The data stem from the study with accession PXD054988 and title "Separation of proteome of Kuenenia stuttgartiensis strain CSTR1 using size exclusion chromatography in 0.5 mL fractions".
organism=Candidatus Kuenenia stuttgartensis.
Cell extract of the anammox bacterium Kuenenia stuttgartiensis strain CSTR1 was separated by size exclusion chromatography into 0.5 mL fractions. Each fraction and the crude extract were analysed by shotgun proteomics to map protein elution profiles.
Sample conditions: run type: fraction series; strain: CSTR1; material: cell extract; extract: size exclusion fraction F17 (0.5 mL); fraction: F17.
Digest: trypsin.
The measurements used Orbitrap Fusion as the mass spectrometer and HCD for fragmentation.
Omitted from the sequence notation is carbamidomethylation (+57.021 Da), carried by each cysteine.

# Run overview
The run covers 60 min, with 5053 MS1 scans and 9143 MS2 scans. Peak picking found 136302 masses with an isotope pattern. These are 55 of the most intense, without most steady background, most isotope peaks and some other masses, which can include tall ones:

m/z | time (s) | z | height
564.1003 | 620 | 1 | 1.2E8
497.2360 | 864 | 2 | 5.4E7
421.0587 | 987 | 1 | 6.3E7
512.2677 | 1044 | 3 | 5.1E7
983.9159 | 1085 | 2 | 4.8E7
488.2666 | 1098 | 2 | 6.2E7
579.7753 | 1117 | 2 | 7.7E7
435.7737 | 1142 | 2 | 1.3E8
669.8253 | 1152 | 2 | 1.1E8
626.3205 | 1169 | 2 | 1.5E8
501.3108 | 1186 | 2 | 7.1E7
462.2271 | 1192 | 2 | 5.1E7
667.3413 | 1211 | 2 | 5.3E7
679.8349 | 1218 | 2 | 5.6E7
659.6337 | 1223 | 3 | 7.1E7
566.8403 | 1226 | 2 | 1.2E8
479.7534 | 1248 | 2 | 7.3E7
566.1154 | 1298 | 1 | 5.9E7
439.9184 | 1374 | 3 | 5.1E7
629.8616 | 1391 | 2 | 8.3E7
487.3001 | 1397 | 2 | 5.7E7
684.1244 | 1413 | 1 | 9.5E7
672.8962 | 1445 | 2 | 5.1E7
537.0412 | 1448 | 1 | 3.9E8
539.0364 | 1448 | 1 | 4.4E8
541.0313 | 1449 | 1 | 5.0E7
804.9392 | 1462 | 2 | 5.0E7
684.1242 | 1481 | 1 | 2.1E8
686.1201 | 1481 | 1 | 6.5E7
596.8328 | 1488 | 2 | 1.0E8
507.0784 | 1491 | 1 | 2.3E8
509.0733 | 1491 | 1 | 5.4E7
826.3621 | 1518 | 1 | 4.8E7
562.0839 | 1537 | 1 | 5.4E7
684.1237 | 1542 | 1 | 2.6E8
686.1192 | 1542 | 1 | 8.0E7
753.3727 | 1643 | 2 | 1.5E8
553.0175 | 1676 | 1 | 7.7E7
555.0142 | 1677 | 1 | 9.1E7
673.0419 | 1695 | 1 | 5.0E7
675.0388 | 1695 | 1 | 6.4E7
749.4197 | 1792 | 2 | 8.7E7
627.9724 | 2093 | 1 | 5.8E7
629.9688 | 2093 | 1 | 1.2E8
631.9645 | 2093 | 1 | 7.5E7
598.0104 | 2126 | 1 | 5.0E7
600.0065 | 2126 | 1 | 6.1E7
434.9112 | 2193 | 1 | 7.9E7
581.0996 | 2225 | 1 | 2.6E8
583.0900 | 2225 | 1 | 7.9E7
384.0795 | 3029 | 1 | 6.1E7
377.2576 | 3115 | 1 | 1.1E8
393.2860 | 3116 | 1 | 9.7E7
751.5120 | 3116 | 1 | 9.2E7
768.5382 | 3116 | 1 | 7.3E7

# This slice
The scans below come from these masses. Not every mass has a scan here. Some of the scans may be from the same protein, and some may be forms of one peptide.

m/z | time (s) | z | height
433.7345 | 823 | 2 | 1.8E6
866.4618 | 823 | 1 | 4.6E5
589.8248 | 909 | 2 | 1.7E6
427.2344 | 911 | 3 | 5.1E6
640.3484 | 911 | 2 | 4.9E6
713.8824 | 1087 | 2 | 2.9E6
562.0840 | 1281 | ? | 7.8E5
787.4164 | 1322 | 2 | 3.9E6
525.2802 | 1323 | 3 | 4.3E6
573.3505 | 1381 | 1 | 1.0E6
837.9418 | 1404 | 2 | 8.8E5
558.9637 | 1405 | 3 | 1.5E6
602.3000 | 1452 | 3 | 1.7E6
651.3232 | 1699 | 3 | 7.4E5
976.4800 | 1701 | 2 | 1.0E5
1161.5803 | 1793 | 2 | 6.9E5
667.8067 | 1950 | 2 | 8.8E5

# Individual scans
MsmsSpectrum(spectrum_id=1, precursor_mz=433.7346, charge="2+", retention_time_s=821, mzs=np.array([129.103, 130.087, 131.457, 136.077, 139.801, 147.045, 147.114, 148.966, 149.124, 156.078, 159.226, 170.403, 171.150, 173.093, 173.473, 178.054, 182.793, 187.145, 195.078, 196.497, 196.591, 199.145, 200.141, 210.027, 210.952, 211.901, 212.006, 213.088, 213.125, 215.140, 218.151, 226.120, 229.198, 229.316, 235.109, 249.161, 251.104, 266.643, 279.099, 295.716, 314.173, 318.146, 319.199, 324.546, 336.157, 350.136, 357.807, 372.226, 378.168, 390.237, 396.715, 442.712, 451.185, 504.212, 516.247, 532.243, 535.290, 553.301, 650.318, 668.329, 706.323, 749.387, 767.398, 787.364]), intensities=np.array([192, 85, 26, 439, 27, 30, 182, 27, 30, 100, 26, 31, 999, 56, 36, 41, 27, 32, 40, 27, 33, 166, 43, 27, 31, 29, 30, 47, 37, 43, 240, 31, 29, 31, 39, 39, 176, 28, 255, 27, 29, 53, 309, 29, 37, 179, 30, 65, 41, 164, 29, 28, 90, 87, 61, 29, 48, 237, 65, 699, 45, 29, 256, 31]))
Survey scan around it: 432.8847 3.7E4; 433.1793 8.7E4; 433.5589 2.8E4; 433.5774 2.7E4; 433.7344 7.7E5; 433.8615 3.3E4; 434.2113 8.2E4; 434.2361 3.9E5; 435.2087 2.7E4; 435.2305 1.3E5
Best match: VVDYATAK (99%)
Protein: Glutamate-1-semialdehyde 2,1-aminomutase (hemL, Q1Q3G1, Kuenenia stuttgartiensis)
Peaks accounted for: y1-H2O (129.103); y1-NH3 (130.087); imm. Y (136.077); y1 (147.114); a2 (171.150); int AT (173.093); b2 (199.145); y2-H2O (200.141); y2 (218.151); int YA (235.109); int DY-CO (251.104); int DY (279.099); b3 (314.173); int YAT-H2O (318.146); y3 (319.199); int YAT (336.157); int DYA (350.136); y4-H2O (372.226); int VDY (378.168); y4 (390.237); int DYAT (451.185); y5-H2O (535.290); y5 (553.301); y6-H2O (650.318); y6 (668.329); y7-H2O (749.387); y7 (767.398)

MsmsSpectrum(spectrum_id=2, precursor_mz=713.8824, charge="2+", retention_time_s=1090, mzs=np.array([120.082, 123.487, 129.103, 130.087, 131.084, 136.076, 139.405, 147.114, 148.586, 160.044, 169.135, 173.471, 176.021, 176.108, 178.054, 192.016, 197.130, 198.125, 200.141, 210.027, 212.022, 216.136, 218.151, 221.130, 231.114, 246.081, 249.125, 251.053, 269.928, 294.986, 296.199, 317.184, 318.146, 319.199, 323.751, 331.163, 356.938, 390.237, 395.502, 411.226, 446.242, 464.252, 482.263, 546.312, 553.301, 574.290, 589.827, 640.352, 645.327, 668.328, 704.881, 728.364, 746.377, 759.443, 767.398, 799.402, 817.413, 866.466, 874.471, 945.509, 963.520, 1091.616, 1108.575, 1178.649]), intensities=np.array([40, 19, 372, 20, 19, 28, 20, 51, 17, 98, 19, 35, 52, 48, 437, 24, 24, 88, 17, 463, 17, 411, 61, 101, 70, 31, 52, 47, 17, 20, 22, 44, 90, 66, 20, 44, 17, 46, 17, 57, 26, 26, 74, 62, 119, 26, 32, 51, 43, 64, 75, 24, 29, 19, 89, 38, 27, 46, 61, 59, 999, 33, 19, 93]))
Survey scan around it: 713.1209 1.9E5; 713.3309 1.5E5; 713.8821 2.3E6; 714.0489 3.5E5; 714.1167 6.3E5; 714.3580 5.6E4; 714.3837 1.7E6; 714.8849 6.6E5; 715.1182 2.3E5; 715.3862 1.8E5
Relative to scan 1, this peptide measures about 560.30 Da heavier. The peaks in common include that scan's y1, y2, y3, y4, y5, y6 and y7. Shifted by that mass: that scan's b2 to 759.443 (b7 here), b3 to 874.471 (b8 here).
Best match: FTSKPVVDYATAK (99%)
Protein: Glutamate-1-semialdehyde 2,1-aminomutase (hemL, Q1Q3G1, Kuenenia stuttgartiensis)
Peaks accounted for: imm. F (120.082); y1-H2O (129.103); y1-NH3 (130.087); imm. Y (136.076); y1 (147.114); int PV-CO (169.135); int PV (197.130); int SK-H2O (198.125); y2-H2O (200.141); int SK (216.136); y2 (218.151); a2 (221.130); b2-H2O (231.114); b2 (249.125); int PVV (296.199); int TSK (317.184); b3-H2O (318.146); y3 (319.199); y4 (390.237); int PVVD (411.226); b4-H2O (446.242); b4 (464.252); y9++ (482.263); y10++ (546.312); y5 (553.301); int PVVDY (574.290); y11++ (589.827); y12++ (640.352); int PVVDYA (645.327); y6 (668.328); prec-H2O++ (704.881); b7 (759.443); y7 (767.398); y8 (866.466); b8 (874.471); y9-H2O (945.509); y9 (963.520); y10 (1091.616); b10 (1108.575); y11 (1178.649)

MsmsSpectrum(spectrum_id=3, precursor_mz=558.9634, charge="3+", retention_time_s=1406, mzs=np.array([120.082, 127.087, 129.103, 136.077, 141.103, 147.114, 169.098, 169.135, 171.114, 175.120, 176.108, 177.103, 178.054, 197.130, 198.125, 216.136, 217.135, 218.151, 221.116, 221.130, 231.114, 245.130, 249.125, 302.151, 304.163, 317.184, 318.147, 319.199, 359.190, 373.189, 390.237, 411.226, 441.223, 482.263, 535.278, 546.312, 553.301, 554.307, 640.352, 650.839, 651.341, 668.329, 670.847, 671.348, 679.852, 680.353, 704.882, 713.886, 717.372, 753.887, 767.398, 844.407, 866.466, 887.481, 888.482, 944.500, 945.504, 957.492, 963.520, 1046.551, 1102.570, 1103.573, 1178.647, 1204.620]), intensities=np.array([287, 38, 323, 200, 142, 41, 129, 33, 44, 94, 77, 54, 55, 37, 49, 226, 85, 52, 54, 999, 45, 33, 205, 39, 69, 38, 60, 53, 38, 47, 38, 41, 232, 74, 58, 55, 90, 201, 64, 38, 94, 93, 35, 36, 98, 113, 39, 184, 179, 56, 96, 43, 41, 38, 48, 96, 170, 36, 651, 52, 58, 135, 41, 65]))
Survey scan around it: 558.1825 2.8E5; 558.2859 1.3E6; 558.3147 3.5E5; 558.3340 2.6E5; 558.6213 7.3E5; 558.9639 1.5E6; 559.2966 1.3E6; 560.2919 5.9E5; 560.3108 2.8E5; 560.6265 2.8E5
Against scan 2, this peptide measures about 248.12 Da heavier. Shared peaks include that scan's y6, y7, y8, y9, y9++, y10++, y11 and y12++. Shifted by that mass, divided by the ion's charge: that scan's y11++ to 713.886 (y13++ here).
Best match: TFFTSKPVVDYATAK (99%)
Protein: Glutamate-1-semialdehyde 2,1-aminomutase (hemL, Q1Q3G1, Kuenenia stuttgartiensis)
Peaks accounted for: imm. F (120.082); y1-H2O (129.103); imm. Y (136.077); y1 (147.114); int PV-CO (169.135); int PV (197.130); int SK-H2O (198.125); int SK (216.136); y2 (218.151); a2 (221.130); b2-H2O (231.114); b2 (249.125); int TSK (317.184); y3 (319.199); y4 (390.237); int PVVD (411.226); y9++ (482.263); y10++ (546.312); y5 (553.301); y12++ (640.352); y6 (668.329); y13-H2O++ (704.882); y13++ (713.886); y7 (767.398); y8 (866.466); y9-H2O (945.504); y9 (963.520); y11 (1178.647)

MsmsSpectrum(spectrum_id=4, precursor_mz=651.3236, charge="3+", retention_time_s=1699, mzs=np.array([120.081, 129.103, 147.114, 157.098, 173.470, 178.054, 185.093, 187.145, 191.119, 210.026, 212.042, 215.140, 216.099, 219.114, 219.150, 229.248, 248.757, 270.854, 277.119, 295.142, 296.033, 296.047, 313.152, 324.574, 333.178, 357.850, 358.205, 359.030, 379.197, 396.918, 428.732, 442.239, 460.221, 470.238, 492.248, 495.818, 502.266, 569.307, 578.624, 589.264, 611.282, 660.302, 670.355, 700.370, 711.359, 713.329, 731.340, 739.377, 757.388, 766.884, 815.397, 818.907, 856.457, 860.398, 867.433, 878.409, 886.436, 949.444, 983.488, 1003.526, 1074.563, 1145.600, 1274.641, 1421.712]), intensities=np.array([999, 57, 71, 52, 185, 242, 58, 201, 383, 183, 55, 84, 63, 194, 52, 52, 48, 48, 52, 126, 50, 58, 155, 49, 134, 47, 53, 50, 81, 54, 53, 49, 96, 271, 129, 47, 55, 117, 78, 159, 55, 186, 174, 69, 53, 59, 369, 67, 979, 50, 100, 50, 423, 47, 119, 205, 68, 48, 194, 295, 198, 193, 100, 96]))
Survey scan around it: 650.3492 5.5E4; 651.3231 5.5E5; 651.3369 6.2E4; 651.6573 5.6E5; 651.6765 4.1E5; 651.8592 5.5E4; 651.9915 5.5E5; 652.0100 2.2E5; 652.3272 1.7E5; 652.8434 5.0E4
Best match: FAPSQFEAAFVSTVHGEK (99%)
Protein: Glutamate-1-semialdehyde 2,1-aminomutase (hemL, Q1Q3G1, Kuenenia stuttgartiensis)
Peaks accounted for: imm. F (120.081); y1-H2O (129.103); y1 (147.114); int PS-CO (157.098); int PS (185.093); a2 (191.119); int SQ (216.099); b2 (219.114); int FE (277.119); int PSQ-H2O (295.142); int PSQ (313.152); y3 (333.178); y7++ (379.197); y8++ (428.732); int PSQF (460.221); y4 (470.238); y9++ (502.266); y5 (569.307); y16+++ (578.624); int PSQFE (589.264); int PSQFEA (660.302); y6 (670.355); y13++ (711.359); y7-H2O (739.377); y7 (757.388); y14-NH3++ (766.884); y15++ (818.907); y8 (856.457); b8-H2O (860.398); y16++ (867.433); b8 (878.409); b9 (949.444); y9 (1003.526); y10 (1074.563); y11 (1145.600); y12 (1274.641); y13 (1421.712)

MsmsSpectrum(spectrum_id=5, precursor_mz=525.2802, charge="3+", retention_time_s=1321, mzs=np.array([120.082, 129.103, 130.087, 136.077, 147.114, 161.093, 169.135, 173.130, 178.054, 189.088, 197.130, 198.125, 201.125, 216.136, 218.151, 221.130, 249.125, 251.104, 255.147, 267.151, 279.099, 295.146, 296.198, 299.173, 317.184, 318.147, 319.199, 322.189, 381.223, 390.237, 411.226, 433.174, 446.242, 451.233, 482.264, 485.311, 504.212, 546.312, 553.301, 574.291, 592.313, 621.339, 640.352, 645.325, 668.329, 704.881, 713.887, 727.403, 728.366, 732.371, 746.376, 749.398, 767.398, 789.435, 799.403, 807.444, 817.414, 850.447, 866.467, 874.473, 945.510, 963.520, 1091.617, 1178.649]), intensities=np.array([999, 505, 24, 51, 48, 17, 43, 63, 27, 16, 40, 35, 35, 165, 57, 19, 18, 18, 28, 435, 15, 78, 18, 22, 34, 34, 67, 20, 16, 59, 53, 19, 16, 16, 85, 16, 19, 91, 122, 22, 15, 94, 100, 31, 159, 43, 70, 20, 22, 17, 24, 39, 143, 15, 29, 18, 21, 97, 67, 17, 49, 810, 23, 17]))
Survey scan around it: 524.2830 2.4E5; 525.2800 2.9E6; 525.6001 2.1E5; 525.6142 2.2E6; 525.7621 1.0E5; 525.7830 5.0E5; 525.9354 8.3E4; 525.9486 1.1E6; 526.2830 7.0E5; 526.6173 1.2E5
Against scan 3, this peptide measures about 101.05 Da lighter. The peaks in common include that scan's y7, y8, y9, y9++, y10++, y11, y12++ and y13++.
Best match: FFTSKPVVDYATAK (99%)
Protein: Glutamate-1-semialdehyde 2,1-aminomutase (hemL, Q1Q3G1, Kuenenia stuttgartiensis)
Peaks accounted for: imm. F (120.082); y1-H2O (129.103); y1-NH3 (130.087); imm. Y (136.077); y1 (147.114); int TS-CO (161.093); int PV-CO (169.135); int TS (189.088); int PV (197.130); int SK-H2O (198.125); y2-NH3 (201.125); int SK (216.136); y2 (218.151); int FT-CO (221.130); int FT (249.125); int DY-CO (251.104); a2 (267.151); int DY (279.099); b2 (295.146); int PVV (296.198); int TSK-H2O (299.173); int TSK (317.184); y3 (319.199); y4 (390.237); int PVVD (411.226); y9++ (482.264); y10++ (546.312); y5 (553.301); int PVVDY (574.291); y12++ (640.352); int PVVDYA (645.325); y6 (668.329); y13-H2O++ (704.881); y13++ (713.887); y7 (767.398); b7-H2O (789.435); b7 (807.444); y8 (866.467); y9-H2O (945.510); y9 (963.520); y10 (1091.617); y11 (1178.649)

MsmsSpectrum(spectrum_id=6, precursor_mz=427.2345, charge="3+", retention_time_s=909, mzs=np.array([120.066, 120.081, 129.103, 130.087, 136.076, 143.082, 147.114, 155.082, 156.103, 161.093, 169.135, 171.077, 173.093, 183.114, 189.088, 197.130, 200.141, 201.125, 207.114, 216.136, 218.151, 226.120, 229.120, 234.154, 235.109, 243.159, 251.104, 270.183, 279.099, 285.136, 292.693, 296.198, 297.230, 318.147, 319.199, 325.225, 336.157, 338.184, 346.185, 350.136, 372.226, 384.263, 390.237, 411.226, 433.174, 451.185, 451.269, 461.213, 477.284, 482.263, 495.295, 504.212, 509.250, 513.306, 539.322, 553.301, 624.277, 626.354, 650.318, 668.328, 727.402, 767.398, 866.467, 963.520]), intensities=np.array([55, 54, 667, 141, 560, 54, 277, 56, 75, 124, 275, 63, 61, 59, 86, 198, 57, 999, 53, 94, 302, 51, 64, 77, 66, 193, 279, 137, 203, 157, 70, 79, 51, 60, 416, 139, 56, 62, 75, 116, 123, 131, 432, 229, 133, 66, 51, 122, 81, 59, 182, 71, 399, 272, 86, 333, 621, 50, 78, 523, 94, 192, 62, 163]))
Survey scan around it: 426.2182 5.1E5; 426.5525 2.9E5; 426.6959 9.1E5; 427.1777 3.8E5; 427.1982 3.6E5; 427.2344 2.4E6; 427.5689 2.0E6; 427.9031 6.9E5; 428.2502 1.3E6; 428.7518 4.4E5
Compared with scan 2, the neutral mass is about 147.07 Da lighter. The peaks in common include that scan's y3, y4, y5, y6, y7, y8, y9 and y9++. Moved by the same mass: scan 2's b8 to 727.402 (b7 here).
Best match: TSKPVVDYATAK (99%)
Protein: Glutamate-1-semialdehyde 2,1-aminomutase (hemL, Q1Q3G1, Kuenenia stuttgartiensis)
Peaks accounted for: y1-H2O (129.103); y1-NH3 (130.087); imm. Y (136.076); y1 (147.114); int AT-H2O (155.082); a2 (161.093); int PV-CO (169.135); b2-H2O (171.077); int AT (173.093); b2 (189.088); int PV (197.130); y2-H2O (200.141); y2-NH3 (201.125); int YA-CO (207.114); int SK (216.136); y2 (218.151); int YA (235.109); int DY-CO (251.104); int DY (279.099); int PVV (296.198); int YAT-H2O (318.147); y3 (319.199); int KPV (325.225); int YAT (336.157); int DYA (350.136); y4-H2O (372.226); y4 (390.237); int PVVD (411.226); int DYAT (451.185); y9++ (482.263); b5-H2O (495.295); b5 (513.306); y5 (553.301); y6-H2O (650.318); y6 (668.328); b7 (727.402); y7 (767.398); y8 (866.467); y9 (963.520)

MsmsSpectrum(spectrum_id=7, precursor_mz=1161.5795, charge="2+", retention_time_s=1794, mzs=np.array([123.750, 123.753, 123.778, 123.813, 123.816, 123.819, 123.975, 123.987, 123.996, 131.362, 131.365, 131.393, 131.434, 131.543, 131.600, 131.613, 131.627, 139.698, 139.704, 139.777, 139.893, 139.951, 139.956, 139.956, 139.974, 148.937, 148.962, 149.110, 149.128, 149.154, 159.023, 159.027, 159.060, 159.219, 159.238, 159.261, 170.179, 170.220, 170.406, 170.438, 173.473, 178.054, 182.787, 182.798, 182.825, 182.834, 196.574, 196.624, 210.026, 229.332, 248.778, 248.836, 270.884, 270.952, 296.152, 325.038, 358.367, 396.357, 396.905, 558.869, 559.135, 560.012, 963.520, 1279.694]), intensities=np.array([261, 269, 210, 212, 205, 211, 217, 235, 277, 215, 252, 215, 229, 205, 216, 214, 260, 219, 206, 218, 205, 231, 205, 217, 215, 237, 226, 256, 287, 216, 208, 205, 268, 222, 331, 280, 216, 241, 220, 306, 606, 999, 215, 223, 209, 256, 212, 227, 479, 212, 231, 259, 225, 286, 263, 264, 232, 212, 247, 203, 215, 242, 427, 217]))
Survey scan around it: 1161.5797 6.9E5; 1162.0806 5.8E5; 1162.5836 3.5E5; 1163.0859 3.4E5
Best match: VGSMLCTFFTSKPVVDYATAK (60%)
Protein: Glutamate-1-semialdehyde 2,1-aminomutase (hemL, Q1Q3G1, Kuenenia stuttgartiensis), if the peptide is right
Peaks accounted for: y9 (963.520); y12 (1279.694)

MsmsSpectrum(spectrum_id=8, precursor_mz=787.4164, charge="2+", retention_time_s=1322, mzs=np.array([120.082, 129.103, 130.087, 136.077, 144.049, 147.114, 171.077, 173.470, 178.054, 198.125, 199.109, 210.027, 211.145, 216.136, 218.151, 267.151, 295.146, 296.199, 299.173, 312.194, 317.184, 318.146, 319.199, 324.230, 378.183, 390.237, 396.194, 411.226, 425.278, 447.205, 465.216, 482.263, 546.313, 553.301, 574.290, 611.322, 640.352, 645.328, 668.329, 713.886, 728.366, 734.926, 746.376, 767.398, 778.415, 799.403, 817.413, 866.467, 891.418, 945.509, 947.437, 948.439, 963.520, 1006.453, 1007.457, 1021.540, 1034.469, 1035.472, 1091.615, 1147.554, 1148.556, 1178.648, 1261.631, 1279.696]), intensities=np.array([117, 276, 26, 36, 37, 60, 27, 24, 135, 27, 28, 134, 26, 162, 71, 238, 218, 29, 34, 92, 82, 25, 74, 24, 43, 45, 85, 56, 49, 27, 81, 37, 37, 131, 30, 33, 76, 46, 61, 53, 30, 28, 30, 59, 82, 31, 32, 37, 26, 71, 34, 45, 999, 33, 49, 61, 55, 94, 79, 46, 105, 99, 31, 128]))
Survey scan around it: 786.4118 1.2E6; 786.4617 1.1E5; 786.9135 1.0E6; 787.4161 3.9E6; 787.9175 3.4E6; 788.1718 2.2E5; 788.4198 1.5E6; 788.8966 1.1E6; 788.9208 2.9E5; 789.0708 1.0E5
Same neutral mass as scan 5, in a different charge state and at about the same time. Shared peaks include scan 5's y8, y9, y9++, y10, y10++, y11, y12++ and y13++.
Best match: FFTSKPVVDYATAK (99%)
Protein: Glutamate-1-semialdehyde 2,1-aminomutase (hemL, Q1Q3G1, Kuenenia stuttgartiensis)
Peaks accounted for: imm. F (120.082); y1-H2O (129.103); y1-NH3 (130.087); imm. Y (136.077); y1 (147.114); int SK-H2O (198.125); int SK (216.136); y2 (218.151); a2 (267.151); b2 (295.146); int PVV (296.199); int TSK-H2O (299.173); int TSK (317.184); y3 (319.199); b3-H2O (378.183); y4 (390.237); b3 (396.194); int PVVD (411.226); b4-H2O (465.216); y9++ (482.263); y10++ (546.313); y5 (553.301); int PVVDY (574.290); b5 (611.322); y12++ (640.352); int PVVDYA (645.328); y6 (668.329); y13++ (713.886); y7 (767.398); prec-H2O++ (778.415); y8 (866.467); y9-H2O (945.509); y9 (963.520); b9 (1021.540); y10 (1091.615); y11 (1178.648); y12 (1279.696)

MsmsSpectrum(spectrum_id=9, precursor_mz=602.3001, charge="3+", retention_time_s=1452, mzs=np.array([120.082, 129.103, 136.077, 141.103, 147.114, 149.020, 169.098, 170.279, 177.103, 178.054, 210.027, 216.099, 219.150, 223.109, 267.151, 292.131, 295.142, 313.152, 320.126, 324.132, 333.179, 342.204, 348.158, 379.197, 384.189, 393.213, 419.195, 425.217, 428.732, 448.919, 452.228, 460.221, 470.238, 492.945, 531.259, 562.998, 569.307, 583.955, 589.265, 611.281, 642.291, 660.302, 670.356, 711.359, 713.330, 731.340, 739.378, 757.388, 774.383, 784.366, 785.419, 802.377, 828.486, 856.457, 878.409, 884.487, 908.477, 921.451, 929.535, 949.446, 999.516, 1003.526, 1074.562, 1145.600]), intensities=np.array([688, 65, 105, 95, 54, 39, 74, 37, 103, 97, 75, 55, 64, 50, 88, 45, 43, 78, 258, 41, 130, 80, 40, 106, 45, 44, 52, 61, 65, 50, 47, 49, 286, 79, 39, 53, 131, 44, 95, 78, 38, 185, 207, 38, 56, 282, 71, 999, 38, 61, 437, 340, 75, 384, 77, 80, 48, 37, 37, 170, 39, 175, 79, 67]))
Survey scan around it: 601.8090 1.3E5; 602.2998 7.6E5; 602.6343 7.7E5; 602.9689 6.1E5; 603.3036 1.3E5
Relative to scan 4, this peptide measures about 147.07 Da lighter. Shared peaks include scan 4's y7, y7++, y8, y8++, y9, y10, y11 and y13++. Shifted by that mass: scan 4's b8 to 731.340 (b7 here), b9 to 802.377 (b8 here).
Best match: APSQFEAAFVSTVHGEK (98%)
Protein: Glutamate-1-semialdehyde 2,1-aminomutase (hemL, Q1Q3G1, Kuenenia stuttgartiensis)
Peaks accounted for: imm. F (120.082); y1-H2O (129.103); a2 (141.103); y1 (147.114); b2 (169.098); int SQ (216.099); int PSQ-H2O (295.142); int PSQ (313.152); int HGE (324.132); y3 (333.179); int FEA (348.158); y7++ (379.197); b4 (384.189); int FEAA (419.195); int STVH (425.217); y8++ (428.732); y4-H2O (452.228); int PSQF (460.221); y4 (470.238); b5 (531.259); y5 (569.307); int PSQFE (589.265); b6-H2O (642.291); b6 (660.302); y6 (670.356); y13++ (711.359); b7-H2O (713.330); b7 (731.340); y7-H2O (739.378); y7 (757.388); a8 (774.383); b8-H2O (784.366); b8 (802.377); y8 (856.457); a9 (921.451); b9 (949.446); y9 (1003.526); y10 (1074.562); y11 (1145.600)

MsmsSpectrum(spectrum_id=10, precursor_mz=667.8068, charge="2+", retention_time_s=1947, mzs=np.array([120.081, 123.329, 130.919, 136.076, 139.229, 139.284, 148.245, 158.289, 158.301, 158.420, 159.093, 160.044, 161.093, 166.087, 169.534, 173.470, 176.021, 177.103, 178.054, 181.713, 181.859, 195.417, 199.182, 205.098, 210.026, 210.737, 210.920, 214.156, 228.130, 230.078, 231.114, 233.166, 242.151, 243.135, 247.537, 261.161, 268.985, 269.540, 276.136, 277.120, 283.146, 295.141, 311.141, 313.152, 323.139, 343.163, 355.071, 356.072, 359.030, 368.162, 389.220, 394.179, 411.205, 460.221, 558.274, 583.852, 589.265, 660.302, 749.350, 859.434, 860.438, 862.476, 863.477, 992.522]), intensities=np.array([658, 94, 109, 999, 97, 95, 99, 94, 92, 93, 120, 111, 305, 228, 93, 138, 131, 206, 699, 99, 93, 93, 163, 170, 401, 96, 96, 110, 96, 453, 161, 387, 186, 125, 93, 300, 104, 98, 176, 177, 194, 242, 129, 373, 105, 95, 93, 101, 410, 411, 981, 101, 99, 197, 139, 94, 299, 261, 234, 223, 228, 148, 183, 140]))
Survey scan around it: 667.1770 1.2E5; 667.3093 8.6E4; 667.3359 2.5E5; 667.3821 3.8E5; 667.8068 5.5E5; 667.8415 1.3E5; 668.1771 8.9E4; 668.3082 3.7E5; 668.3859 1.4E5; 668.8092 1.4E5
Best match: GFYFAPSQFEAA (25%)
Protein: Glutamate-1-semialdehyde 2,1-aminomutase (hemL, Q1Q3G1, Kuenenia stuttgartiensis), if the peptide is right
Peaks accounted for: imm. F (120.081); imm. Y (136.076); y2 (161.093); a2 (177.103); b2 (205.098); int PSQ-H2O (295.141); int PSQ (313.152); b3 (368.162); int PSQF (460.221); int PSQFE (589.265); int PSQFEA (660.302); y7 (749.350)

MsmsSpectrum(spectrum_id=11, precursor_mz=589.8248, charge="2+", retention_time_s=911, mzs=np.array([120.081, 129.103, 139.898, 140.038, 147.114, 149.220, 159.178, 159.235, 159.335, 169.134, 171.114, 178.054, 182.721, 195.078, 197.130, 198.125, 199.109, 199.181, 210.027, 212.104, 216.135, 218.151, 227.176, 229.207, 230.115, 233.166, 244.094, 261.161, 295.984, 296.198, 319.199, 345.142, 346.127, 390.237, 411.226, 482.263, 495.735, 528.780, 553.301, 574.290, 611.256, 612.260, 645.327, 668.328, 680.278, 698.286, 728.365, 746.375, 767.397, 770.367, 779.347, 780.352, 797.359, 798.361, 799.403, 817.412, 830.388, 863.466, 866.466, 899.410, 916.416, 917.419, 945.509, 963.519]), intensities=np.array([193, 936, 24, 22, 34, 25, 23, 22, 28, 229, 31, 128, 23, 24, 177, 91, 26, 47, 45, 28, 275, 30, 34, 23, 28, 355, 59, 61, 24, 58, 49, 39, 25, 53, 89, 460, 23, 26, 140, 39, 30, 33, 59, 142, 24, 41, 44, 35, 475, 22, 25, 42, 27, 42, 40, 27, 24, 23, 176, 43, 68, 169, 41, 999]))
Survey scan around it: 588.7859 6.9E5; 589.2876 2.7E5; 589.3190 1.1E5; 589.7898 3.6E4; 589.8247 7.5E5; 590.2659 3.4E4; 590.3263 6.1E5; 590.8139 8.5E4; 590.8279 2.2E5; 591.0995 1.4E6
Relative to scan 6, this peptide measures about 101.05 Da lighter. Recurring here: scan 6's y3, y4, y5, y6, y7, y8, y9 and y9++.
Best match: SKPVVDYATAK (99%)
Protein: Glutamate-1-semialdehyde 2,1-aminomutase (hemL, Q1Q3G1, Kuenenia stuttgartiensis)
Peaks accounted for: y1-H2O (129.103); y1 (147.114); int PV-CO (169.134); int PV (197.130); b2-H2O (198.125); b2-NH3 (199.109); b2 (216.135); y2 (218.151); int PVV (296.198); y3 (319.199); y4 (390.237); int PVVD (411.226); y9++ (482.263); y5 (553.301); int PVVDY (574.290); int PVVDYA (645.327); y6 (668.328); y7 (767.397); y8 (866.466); y9-H2O (945.509); y9 (963.519)

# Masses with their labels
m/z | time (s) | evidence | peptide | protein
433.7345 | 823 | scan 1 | VVDYATAK | hemL
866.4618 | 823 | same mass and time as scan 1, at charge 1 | VVDYATAK | hemL
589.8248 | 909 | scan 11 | SKPVVDYATAK | hemL
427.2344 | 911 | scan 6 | TSKPVVDYATAK | hemL
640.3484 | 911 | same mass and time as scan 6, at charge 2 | TSKPVVDYATAK | hemL
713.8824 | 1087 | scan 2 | FTSKPVVDYATAK | hemL
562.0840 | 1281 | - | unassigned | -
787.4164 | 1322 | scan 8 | FFTSKPVVDYATAK | hemL
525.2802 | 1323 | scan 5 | FFTSKPVVDYATAK | hemL
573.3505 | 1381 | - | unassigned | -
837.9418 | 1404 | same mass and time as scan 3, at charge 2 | TFFTSKPVVDYATAK | hemL
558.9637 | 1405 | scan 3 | TFFTSKPVVDYATAK | hemL
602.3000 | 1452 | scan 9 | APSQFEAAFVSTVHGEK | hemL
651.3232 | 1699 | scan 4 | FAPSQFEAAFVSTVHGEK | hemL
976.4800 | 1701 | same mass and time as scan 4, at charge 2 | FAPSQFEAAFVSTVHGEK | hemL
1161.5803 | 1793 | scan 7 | VGSMLCTFFTSKPVVDYATAK (uncertain) | hemL, if the peptide is right
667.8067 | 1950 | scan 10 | GFYFAPSQFEAA (only a guess) | hemL, if the peptide is right

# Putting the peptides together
- Scans 1, 2, 3, 4, 5, 6, 8, 9 and 11: 8 peptides of Glutamate-1-semialdehyde 2,1-aminomutase (hemL, Q1Q3G1, Kuenenia stuttgartiensis). These scans cover residues 386-400 and 421-438 of its 454 residues. Scans 7 and 10 may belong here too.